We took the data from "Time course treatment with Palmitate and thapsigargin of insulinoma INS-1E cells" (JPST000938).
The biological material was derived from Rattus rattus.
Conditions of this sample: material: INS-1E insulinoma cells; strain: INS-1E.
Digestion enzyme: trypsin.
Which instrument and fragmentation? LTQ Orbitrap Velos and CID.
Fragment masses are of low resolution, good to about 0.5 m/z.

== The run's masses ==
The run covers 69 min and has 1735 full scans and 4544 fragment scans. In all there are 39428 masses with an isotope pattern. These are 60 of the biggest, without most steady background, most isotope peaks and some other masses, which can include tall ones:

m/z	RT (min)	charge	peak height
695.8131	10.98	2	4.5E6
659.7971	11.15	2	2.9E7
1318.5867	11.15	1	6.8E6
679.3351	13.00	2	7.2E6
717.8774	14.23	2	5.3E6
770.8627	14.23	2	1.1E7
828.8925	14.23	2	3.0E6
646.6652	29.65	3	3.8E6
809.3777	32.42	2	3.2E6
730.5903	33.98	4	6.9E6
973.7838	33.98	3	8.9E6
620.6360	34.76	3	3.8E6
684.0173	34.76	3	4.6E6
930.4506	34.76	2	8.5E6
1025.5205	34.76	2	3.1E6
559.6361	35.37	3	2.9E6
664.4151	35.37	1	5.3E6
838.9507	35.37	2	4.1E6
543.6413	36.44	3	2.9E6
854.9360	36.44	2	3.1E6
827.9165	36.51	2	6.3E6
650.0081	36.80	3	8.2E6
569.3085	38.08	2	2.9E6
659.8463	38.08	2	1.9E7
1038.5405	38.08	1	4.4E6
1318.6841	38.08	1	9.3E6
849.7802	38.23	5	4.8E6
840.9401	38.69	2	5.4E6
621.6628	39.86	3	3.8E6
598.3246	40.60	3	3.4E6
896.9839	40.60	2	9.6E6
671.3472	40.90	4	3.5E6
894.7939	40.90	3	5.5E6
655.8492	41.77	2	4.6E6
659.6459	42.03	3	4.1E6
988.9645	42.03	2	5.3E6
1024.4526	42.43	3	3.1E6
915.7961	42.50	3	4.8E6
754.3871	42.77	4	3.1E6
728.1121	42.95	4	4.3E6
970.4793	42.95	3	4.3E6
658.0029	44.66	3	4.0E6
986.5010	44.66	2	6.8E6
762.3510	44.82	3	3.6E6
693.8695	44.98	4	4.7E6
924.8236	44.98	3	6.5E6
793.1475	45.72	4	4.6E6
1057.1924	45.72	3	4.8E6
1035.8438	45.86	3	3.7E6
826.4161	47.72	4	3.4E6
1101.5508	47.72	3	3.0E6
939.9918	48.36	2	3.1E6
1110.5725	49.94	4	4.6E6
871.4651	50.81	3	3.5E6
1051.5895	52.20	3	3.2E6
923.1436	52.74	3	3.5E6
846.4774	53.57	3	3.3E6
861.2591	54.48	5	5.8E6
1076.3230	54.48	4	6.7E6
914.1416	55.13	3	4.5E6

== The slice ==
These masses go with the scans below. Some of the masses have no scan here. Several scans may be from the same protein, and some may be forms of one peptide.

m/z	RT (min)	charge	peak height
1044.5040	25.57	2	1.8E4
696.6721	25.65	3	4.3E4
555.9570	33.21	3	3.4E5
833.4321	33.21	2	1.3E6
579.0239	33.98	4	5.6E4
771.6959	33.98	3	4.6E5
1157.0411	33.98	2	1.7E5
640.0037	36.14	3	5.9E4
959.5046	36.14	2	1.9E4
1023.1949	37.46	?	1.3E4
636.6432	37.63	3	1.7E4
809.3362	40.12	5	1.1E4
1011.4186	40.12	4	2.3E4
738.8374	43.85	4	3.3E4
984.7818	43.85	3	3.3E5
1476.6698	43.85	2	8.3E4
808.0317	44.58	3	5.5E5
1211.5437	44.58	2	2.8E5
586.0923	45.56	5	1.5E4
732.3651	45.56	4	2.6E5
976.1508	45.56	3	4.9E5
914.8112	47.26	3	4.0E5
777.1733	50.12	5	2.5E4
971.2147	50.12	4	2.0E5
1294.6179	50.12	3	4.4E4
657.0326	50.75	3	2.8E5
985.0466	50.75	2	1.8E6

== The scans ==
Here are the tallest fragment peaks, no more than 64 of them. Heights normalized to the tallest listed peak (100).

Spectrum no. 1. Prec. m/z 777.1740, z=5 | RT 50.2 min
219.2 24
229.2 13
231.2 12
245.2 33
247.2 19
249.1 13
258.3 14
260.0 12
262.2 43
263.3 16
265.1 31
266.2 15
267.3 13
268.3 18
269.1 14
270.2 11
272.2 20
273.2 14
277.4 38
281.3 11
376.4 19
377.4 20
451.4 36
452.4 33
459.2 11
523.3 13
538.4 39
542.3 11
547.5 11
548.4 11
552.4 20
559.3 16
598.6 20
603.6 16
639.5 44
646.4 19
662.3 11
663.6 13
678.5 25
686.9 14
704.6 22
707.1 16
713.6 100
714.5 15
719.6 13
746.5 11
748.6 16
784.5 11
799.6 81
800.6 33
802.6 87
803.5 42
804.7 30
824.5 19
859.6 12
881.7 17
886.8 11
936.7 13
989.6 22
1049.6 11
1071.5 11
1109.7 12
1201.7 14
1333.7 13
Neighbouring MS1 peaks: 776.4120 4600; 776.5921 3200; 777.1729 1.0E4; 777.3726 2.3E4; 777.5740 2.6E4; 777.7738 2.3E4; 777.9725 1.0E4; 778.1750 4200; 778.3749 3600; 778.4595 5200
Leading candidate: (+304.21)-AM(+15.99)FESQGEDELTPFDM(+15.99)SIQC(+57.02)IQSVYTSK(+304.21)
Match confidence: strong, 90%
Interpreted peaks: y1 451.4 | y2 538.4 | y3 639.5 | y4 802.6 | y12++ 859.6 | b1 376.4 | b2 523.3 | b2++ 262.2 | b4 799.6 | b7 1071.5 | y4-H2O 784.5 | b4 M+1 800.6 | y4 M+1 803.5

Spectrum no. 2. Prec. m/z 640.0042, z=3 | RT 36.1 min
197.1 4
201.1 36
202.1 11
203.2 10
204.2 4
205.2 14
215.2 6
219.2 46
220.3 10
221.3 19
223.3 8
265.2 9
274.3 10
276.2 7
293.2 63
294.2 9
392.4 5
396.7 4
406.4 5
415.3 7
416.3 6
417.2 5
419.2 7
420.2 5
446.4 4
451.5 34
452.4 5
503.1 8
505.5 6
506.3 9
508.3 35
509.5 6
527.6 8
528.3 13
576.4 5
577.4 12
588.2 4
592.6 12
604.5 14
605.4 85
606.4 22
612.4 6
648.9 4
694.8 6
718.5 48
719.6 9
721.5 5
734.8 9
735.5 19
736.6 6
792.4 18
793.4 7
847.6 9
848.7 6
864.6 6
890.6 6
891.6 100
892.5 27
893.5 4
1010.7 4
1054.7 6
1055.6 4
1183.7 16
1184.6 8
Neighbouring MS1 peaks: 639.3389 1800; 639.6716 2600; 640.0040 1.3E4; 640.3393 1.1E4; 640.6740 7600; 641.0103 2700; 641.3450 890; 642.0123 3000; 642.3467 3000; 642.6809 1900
Leading candidate: (+304.21)-DADDAVYELNGK(+304.21)
Match confidence: very strong, 99%
Interpreted peaks: y1 451.5 | y2 508.3 | y4 735.5 | y5 864.6 | b4 721.5 | b5 792.4 | b6 891.6 | b6++ 446.4 | b7 1054.7 | b8 1183.7 | b8++ 592.6 | b9++ 648.9 | b11++ 734.8 | y3-H2O 604.5 | y4-NH3 718.5 | y5-NH3 847.6 | y6-NH3 1010.7 | y6-H2O++ 505.5 | a1 392.4 | y1 M+1 452.4 | y2 M+1 509.5 | y4-NH3 M+1 719.6 | y4 M+1 736.6 | b5 M+1 793.4 | y5-NH3 M+1 848.7 | b6 M+1 892.5 | b7 M+1 1055.6 | b8 M+1 1184.6

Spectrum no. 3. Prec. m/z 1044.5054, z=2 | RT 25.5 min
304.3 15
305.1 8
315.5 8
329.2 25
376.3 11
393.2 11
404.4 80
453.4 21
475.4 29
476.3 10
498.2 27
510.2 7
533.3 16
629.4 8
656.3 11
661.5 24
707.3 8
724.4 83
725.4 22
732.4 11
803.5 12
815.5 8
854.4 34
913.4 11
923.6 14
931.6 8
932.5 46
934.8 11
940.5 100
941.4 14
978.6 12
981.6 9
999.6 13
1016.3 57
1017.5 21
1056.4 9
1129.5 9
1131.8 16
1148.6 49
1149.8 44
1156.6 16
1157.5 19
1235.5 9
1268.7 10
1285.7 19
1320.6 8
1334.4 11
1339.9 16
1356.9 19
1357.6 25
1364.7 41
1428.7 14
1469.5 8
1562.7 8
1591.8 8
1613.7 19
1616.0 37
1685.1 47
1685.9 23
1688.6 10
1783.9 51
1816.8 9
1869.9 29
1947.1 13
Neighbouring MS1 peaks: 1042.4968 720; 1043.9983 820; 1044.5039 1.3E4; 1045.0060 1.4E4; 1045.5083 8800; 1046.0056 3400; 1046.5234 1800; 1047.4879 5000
Leading candidate: (+304.21)-VAGEAAETDSEPEPEPR
Match confidence: very strong, 99%
Interpreted peaks: y4 498.2 | y6 724.4 | y8 940.5 | y10 1156.6 | y11 1285.7 | y15 1613.7 | b1 404.4 | b2 475.4 | b4 661.5 | b5 732.4 | b6 803.5 | b7 932.5 | b9 1148.6 | b11 1364.7 | a1 376.3 | a13 1562.7 | b2 M+1 476.3 | y6 M+1 725.4 | y8 M+1 941.4 | b9 M+1 1149.8

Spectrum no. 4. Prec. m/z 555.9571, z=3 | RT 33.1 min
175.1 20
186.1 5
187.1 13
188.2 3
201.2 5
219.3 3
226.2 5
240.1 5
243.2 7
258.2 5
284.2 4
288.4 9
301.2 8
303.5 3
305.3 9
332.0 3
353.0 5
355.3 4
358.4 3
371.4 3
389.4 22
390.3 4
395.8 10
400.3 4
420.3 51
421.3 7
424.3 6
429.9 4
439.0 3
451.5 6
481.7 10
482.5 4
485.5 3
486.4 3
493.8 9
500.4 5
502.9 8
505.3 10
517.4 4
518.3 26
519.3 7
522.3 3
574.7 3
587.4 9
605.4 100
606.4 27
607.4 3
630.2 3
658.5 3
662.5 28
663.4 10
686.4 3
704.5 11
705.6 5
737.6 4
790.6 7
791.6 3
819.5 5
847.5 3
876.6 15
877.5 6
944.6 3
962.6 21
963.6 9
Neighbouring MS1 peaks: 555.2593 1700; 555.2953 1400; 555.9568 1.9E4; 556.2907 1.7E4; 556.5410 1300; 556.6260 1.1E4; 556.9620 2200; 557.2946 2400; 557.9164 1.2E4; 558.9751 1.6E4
Leading candidate: (+304.21)-DLEQGDVSETIR
Match confidence: very strong, 99%
Interpreted peaks: y1 175.1 | y2 288.4 | y3 389.4 | y4 518.3 | y5 605.4 | y6 704.5 | y6++ 353.0 | y7 819.5 | y8 876.6 | y8++ 439.0 | y9++ 502.9 | b1 420.3 | b3 662.5 | b4 790.6 | b4++ 395.8 | b5 847.5 | b6 962.6 | b6++ 481.7 | y3-H2O 371.4 | y4-H2O 500.4 | y5-H2O 587.4 | y9-H2O++ 493.8 | y3 M+1 390.3 | b1 M+1 421.3 | y4 M+1 519.3 | y5 M+1 606.4 | b3 M+1 663.4 | y6 M+1 705.6 | b4 M+1 791.6 | y8 M+1 877.5 | b6 M+1 963.6

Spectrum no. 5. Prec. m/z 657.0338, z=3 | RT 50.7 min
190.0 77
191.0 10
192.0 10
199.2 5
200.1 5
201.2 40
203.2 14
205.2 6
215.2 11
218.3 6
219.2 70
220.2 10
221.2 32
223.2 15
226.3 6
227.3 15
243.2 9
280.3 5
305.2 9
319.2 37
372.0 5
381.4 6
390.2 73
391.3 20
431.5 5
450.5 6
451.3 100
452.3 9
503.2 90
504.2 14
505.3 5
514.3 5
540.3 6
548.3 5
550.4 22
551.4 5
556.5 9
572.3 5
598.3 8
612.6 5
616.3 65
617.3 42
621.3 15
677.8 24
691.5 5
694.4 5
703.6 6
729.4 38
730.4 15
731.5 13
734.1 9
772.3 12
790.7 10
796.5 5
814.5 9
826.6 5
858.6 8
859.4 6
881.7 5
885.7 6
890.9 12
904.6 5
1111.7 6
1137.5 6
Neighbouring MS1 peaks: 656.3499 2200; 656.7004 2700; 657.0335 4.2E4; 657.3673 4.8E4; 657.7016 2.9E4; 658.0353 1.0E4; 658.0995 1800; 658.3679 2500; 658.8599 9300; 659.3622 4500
Leading candidate: (+42.01)-M(+15.99)EALILEPSLYTVK(+304.21)
Match confidence: very strong, 99%
Interpreted peaks: y1 451.3 | y1++ 226.3 | y2 550.4 | y4 814.5 | y7 1111.7 | y7++ 556.5 | y8++ 621.3 | y9++ 677.8 | y10++ 734.1 | y11++ 790.7 | y13++ 890.9 | b1 190.0 | b2 319.2 | b3 390.2 | b4 503.2 | b5 616.3 | b6 729.4 | y4-H2O 796.5 | b3-H2O 372.0 | b5-H2O 598.3 | b3 M+1 391.3 | y1 M+1 452.3 | b4 M+1 504.2 | y2 M+1 551.4 | b6 M+1 730.4

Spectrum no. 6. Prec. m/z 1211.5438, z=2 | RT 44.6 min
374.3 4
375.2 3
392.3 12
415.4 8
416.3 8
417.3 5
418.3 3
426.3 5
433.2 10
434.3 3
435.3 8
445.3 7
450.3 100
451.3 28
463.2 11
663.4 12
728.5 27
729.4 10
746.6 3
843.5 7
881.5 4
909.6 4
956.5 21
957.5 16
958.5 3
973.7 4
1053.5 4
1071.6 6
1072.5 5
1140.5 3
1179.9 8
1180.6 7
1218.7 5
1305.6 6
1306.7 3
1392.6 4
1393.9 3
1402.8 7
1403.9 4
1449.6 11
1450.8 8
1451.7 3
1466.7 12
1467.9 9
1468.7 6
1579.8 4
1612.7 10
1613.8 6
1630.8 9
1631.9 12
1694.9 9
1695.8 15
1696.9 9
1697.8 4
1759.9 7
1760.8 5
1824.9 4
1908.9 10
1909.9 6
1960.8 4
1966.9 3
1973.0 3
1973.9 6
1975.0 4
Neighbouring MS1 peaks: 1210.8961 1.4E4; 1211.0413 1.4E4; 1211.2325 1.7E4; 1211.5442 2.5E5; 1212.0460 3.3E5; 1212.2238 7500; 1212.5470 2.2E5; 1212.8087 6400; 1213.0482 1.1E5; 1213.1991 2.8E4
Leading candidate: (+304.21)-SAAEM(+15.99)YGSSFDLDYDFQR
Match confidence: very strong, 99%
Interpreted peaks: y3 450.3 | y5 728.5 | y6 843.5 | y7 956.5 | y8 1071.6 | y9 1218.7 | y10 1305.6 | y11 1392.6 | y12 1449.6 | y13 1612.7 | y14 1759.9 | b1 392.3 | b2 463.2 | b4 663.4 | b11 1466.7 | b12 1579.8 | b13 1694.9 | b15 1973.0 | y3-NH3 433.2 | y8-H2O 1053.5 | b2-H2O 445.3 | a2 435.3 | y3-NH3 M+1 434.3 | y3 M+1 451.3 | y5 M+1 729.4 | y7 M+1 957.5 | y8 M+1 1072.5 | y10 M+1 1306.7 | y12 M+1 1450.8 | b11 M+1 1467.9 | y13 M+1 1613.8 | y14 M+1 1760.8

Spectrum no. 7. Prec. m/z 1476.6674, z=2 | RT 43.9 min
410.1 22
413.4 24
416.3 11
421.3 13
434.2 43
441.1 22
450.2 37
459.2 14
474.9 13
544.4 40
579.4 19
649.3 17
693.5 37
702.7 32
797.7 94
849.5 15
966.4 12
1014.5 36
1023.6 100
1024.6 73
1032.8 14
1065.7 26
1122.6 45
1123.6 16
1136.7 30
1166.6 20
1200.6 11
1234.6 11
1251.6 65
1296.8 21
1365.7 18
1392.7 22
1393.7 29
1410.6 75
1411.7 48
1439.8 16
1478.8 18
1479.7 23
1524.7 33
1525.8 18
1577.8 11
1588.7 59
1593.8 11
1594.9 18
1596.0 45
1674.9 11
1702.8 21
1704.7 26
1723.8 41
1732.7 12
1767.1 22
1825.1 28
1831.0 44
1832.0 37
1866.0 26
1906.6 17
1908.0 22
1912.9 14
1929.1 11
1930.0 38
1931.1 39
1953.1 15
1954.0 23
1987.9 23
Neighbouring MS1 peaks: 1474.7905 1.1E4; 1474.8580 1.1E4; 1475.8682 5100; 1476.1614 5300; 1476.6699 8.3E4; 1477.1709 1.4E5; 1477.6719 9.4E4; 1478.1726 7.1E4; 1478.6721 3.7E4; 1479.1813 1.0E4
Leading candidate: (+304.21)-ESFEGQM(+15.99)TEDNIEVGIC(+57.02)NEAGFR
Match confidence: very strong, 99%
Interpreted peaks: y4 450.2 | y5 579.4 | y6 693.5 | y8 966.4 | y9 1023.6 | y10 1122.6 | y11 1251.6 | y13 1478.8 | y14 1593.8 | b1 434.2 | b11 1588.7 | b13 1831.0 | b14 1930.0 | y11-NH3 1234.6 | b14-NH3 1912.9 | y14++ or b4 797.7 | y9 M+1 1024.6 | y10 M+1 1123.6 | b13 M+1 1832.0 | b14 M+1 1931.1

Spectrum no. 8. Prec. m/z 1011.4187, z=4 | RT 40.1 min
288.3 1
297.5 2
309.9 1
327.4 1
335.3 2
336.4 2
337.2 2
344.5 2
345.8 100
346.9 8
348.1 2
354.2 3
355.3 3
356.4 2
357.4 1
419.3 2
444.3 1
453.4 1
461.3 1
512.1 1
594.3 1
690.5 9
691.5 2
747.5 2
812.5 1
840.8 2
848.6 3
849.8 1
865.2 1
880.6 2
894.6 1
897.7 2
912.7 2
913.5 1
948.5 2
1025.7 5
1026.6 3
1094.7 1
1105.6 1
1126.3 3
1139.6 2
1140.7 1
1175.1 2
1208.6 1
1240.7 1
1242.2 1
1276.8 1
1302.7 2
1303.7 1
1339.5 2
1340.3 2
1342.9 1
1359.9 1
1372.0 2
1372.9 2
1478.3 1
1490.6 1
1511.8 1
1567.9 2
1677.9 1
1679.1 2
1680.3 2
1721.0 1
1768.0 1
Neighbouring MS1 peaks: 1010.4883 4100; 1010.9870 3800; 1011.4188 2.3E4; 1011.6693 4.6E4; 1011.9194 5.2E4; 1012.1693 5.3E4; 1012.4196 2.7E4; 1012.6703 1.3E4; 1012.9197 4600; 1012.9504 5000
Leading candidate: (+304.21)-RGGDGYDGGYGGFDDYGGYNNYGYGNDGFDDRM(+15.99)R
Match confidence: strong, 90%
Interpreted peaks: y7 912.7 | y14++ 848.6 | b4++ 345.8 | b7 1025.7 | b9 1139.6 | b14 1679.1 | b15++ 897.7 | b4 or y5-H2O 690.5 | y7 M+1 913.5 | b7 M+1 1026.6 | b9 M+1 1140.7

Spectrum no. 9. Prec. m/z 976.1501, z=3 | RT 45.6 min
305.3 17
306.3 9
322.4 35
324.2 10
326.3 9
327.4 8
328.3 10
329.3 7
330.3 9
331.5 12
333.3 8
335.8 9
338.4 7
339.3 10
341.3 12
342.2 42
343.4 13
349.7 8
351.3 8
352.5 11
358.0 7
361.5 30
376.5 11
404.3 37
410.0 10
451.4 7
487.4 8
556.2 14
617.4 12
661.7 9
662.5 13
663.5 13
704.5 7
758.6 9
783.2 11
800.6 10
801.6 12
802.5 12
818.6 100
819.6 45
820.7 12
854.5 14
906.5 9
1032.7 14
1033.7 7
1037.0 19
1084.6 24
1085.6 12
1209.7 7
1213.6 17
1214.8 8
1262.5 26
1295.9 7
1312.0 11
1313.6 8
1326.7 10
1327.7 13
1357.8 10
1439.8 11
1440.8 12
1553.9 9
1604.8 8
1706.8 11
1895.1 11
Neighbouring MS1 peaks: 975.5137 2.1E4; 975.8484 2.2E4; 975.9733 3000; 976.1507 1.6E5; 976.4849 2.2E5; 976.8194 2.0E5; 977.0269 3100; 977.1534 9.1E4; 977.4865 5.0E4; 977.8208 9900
Leading candidate: (+304.21)-VTFSDDDEIINPEDVDPSVGRFR
Match confidence: very strong, 99%
Interpreted peaks: y2 322.4 | y6++ 361.5 | y7 818.6 | y7++ 410.0 | y9 1032.7 | y18++ 1037.0 | y22++ 1262.5 | b1 404.3 | b5 854.5 | b7 1084.6 | b8 1213.6 | b9 1326.7 | b10 1439.8 | b11 1553.9 | b14 1895.1 | y2-NH3 305.3 | y5-NH3 617.4 | y6-NH3 704.5 | b2-H2O 487.4 | a1 376.5 | y7 M+1 819.6 | y9 M+1 1033.7 | b7 M+1 1085.6 | b8 M+1 1214.8 | b10 M+1 1440.8

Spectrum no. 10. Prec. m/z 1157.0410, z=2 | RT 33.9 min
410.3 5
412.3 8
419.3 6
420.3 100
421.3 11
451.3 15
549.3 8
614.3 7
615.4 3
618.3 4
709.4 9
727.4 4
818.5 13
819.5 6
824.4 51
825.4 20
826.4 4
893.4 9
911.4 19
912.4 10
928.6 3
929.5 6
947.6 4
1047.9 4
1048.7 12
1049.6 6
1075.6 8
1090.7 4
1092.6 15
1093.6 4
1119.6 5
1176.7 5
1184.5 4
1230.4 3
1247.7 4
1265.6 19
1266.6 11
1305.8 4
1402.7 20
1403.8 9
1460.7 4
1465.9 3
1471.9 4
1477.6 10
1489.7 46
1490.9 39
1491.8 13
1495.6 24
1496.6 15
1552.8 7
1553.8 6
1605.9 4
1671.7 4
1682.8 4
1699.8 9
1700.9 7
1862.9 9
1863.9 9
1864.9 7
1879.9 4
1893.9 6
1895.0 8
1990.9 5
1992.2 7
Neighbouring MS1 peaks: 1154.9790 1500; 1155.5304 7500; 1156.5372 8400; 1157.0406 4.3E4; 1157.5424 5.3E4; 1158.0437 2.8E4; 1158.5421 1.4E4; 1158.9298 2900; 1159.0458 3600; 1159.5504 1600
Leading candidate: (+304.21)-DEC(+57.02)DSPEQTEGFYK(+304.21)
Match confidence: very strong, 99%
Interpreted peaks: y1 451.3 | y2 614.3 | y4 818.5 | y5 947.6 | y6 1048.7 | y7 1176.7 | y8 1305.8 | y9 1402.7 | y10 1489.7 | y13 1893.9 | b1 420.3 | b2 549.3 | b3 709.4 | b4 824.4 | b5 911.4 | b8 1265.6 | b10 1495.6 | b11 1552.8 | b12 1699.8 | b13 1862.9 | y5-H2O 929.5 | y10-H2O 1471.9 | b5-H2O 893.4 | b7-H2O 1119.6 | b8-H2O 1247.7 | b10-H2O 1477.6 | b12-NH3 1682.8 | a12 1671.7 | b1 M+1 421.3 | y2 M+1 615.4 | y4 M+1 819.5 | b4 M+1 825.4 | b5 M+1 912.4 | y6 M+1 1049.6 | b8 M+1 1266.6 | y9 M+1 1403.8 | y10 M+1 1490.9 | b10 M+1 1496.6 | b11 M+1 1553.8 | b12 M+1 1700.9 | b13 M+1 1863.9 | y13 M+1 1895.0

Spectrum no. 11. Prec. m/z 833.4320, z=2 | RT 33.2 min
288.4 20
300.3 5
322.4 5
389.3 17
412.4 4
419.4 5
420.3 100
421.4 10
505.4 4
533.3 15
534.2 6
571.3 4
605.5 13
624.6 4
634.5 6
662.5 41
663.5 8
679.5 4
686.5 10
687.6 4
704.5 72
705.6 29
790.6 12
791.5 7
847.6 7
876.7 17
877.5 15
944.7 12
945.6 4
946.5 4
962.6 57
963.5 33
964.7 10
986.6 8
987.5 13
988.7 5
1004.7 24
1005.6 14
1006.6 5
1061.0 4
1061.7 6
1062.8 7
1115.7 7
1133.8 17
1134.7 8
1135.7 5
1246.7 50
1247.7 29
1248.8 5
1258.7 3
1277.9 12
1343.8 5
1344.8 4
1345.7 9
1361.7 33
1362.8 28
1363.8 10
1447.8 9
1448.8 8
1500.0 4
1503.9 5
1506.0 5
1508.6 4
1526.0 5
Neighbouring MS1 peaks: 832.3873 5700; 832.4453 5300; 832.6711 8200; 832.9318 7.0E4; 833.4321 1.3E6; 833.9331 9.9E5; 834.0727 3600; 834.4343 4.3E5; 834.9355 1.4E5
The same neutral mass as scan 4, in a different charge state and at about the same time. The peaks in common include that scan's b4, b5, b6, y2, y3, y5, y6 and y8.
Leading candidate: (+304.21)-DLEQGDVSETIR
Match confidence: very strong, 99%
Interpreted peaks: y2 288.4 | y3 389.3 | y5 605.5 | y6 704.5 | y8 876.7 | y9 1004.7 | y10 1133.8 | y11 1246.7 | b1 420.3 | b2 533.3 | b3 662.5 | b4 790.6 | b5 847.6 | b6 962.6 | b7 1061.7 | b9 1277.9 | y6-H2O 686.5 | y9-H2O 986.6 | y10-H2O 1115.7 | b6-H2O 944.7 | b10-NH3 1361.7 | a2 505.4 | a3 634.5 | b1 M+1 421.4 | b2 M+1 534.2 | b3 M+1 663.5 | y6 M+1 705.6 | b4 M+1 791.5 | b6 M+1 963.5 | y9 M+1 1005.6 | y10 M+1 1134.7 | y11 M+1 1247.7 | b10-NH3 M+1 1362.8

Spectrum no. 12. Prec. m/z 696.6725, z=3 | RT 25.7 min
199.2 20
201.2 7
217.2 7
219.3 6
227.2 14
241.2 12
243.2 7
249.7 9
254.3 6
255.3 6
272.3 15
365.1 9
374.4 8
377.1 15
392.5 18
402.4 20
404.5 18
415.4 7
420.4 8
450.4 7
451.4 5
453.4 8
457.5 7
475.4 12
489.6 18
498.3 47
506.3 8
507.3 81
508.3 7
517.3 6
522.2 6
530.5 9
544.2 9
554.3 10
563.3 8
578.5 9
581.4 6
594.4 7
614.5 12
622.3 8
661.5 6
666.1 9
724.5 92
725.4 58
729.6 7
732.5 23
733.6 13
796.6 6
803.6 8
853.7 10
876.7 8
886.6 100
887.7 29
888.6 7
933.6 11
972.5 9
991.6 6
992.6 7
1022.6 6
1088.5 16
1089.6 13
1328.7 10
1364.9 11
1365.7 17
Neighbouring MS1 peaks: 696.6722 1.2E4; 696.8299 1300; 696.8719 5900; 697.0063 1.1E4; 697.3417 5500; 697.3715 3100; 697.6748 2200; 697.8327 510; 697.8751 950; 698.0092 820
Same neutral mass as scan 3, at another charge and at about the same time. Recurring here: that scan's b1, b2, b4, b5, b6, y4 and y6.
Leading candidate: (+304.21)-VAGEAAETDSEPEPEPR
Match confidence: very strong, 99%
Interpreted peaks: y2 272.3 | y3++ 201.2 | y4 498.3 | y4++ 249.7 | y6 724.5 | y7 853.7 | b1 404.5 | b2 475.4 | b4 661.5 | b5 732.5 | b6 803.6 | b6++ 402.4 | b8++ 517.3 | y2-H2O 254.3 | b2-H2O 457.5 | b5 M+1 733.6

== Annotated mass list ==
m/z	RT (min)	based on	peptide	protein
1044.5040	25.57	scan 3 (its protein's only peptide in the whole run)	(+304.21)-VAGEAAETDSEPEPEPR	Bloc1s3 (rests on one peptide)
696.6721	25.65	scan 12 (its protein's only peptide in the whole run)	(+304.21)-VAGEAAETDSEPEPEPR	Bloc1s3 (rests on one peptide)
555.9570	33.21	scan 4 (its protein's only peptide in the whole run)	(+304.21)-DLEQGDVSETIR	Lig3 (rests on one peptide)
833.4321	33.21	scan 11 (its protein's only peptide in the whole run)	(+304.21)-DLEQGDVSETIR	Lig3 (rests on one peptide)
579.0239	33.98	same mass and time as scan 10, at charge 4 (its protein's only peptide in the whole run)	(+304.21)-DEC(+57.02)DSPEQTEGFYK(+304.21)	Rsl1d1 (rests on one peptide)
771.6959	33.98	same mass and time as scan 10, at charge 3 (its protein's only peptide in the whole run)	(+304.21)-DEC(+57.02)DSPEQTEGFYK(+304.21)	Rsl1d1 (rests on one peptide)
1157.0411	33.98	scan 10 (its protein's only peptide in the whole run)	(+304.21)-DEC(+57.02)DSPEQTEGFYK(+304.21)	Rsl1d1 (rests on one peptide)
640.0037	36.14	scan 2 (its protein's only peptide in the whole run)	(+304.21)-DADDAVYELNGK(+304.21)	Srsf4 (rests on one peptide)
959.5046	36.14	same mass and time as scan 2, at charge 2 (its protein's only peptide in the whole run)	(+304.21)-DADDAVYELNGK(+304.21)	Srsf4 (rests on one peptide)
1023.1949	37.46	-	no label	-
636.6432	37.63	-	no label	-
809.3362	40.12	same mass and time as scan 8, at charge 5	(+304.21)-RGGDGYDGGYGGFDDYGGYNNYGYGNDGFDDRM(+15.99)R	Hnrnph3
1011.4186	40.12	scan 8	(+304.21)-RGGDGYDGGYGGFDDYGGYNNYGYGNDGFDDRM(+15.99)R	Hnrnph3
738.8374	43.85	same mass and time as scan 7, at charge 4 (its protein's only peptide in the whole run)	(+304.21)-ESFEGQM(+15.99)TEDNIEVGIC(+57.02)NEAGFR	Psma2 (rests on one peptide)
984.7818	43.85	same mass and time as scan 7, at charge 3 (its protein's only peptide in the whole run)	(+304.21)-ESFEGQM(+15.99)TEDNIEVGIC(+57.02)NEAGFR	Psma2 (rests on one peptide)
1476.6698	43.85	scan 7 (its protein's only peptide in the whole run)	(+304.21)-ESFEGQM(+15.99)TEDNIEVGIC(+57.02)NEAGFR	Psma2 (rests on one peptide)
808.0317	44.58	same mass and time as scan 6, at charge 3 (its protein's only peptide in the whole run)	(+304.21)-SAAEM(+15.99)YGSSFDLDYDFQR	Hnrnpc (rests on one peptide)
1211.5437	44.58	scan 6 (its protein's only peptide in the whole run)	(+304.21)-SAAEM(+15.99)YGSSFDLDYDFQR	Hnrnpc (rests on one peptide)
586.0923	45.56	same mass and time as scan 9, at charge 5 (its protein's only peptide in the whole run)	(+304.21)-VTFSDDDEIINPEDVDPSVGRFR	Ppp1r8 (rests on one peptide)
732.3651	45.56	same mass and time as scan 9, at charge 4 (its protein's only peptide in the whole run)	(+304.21)-VTFSDDDEIINPEDVDPSVGRFR	Ppp1r8 (rests on one peptide)
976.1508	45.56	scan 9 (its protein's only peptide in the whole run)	(+304.21)-VTFSDDDEIINPEDVDPSVGRFR	Ppp1r8 (rests on one peptide)
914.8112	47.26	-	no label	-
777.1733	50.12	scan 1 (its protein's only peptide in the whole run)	(+304.21)-AM(+15.99)FESQGEDELTPFDM(+15.99)SIQC(+57.02)IQSVYTSK(+304.21)	G22p1 (rests on one peptide)
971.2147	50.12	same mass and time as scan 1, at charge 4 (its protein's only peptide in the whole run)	(+304.21)-AM(+15.99)FESQGEDELTPFDM(+15.99)SIQC(+57.02)IQSVYTSK(+304.21)	G22p1 (rests on one peptide)
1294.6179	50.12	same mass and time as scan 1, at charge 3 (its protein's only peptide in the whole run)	(+304.21)-AM(+15.99)FESQGEDELTPFDM(+15.99)SIQC(+57.02)IQSVYTSK(+304.21)	G22p1 (rests on one peptide)
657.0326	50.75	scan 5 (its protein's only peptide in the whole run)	(+42.01)-M(+15.99)EALILEPSLYTVK(+304.21)	Copz1 (rests on one peptide)
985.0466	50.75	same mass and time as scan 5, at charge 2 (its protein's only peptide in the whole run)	(+42.01)-M(+15.99)EALILEPSLYTVK(+304.21)	Copz1 (rests on one peptide)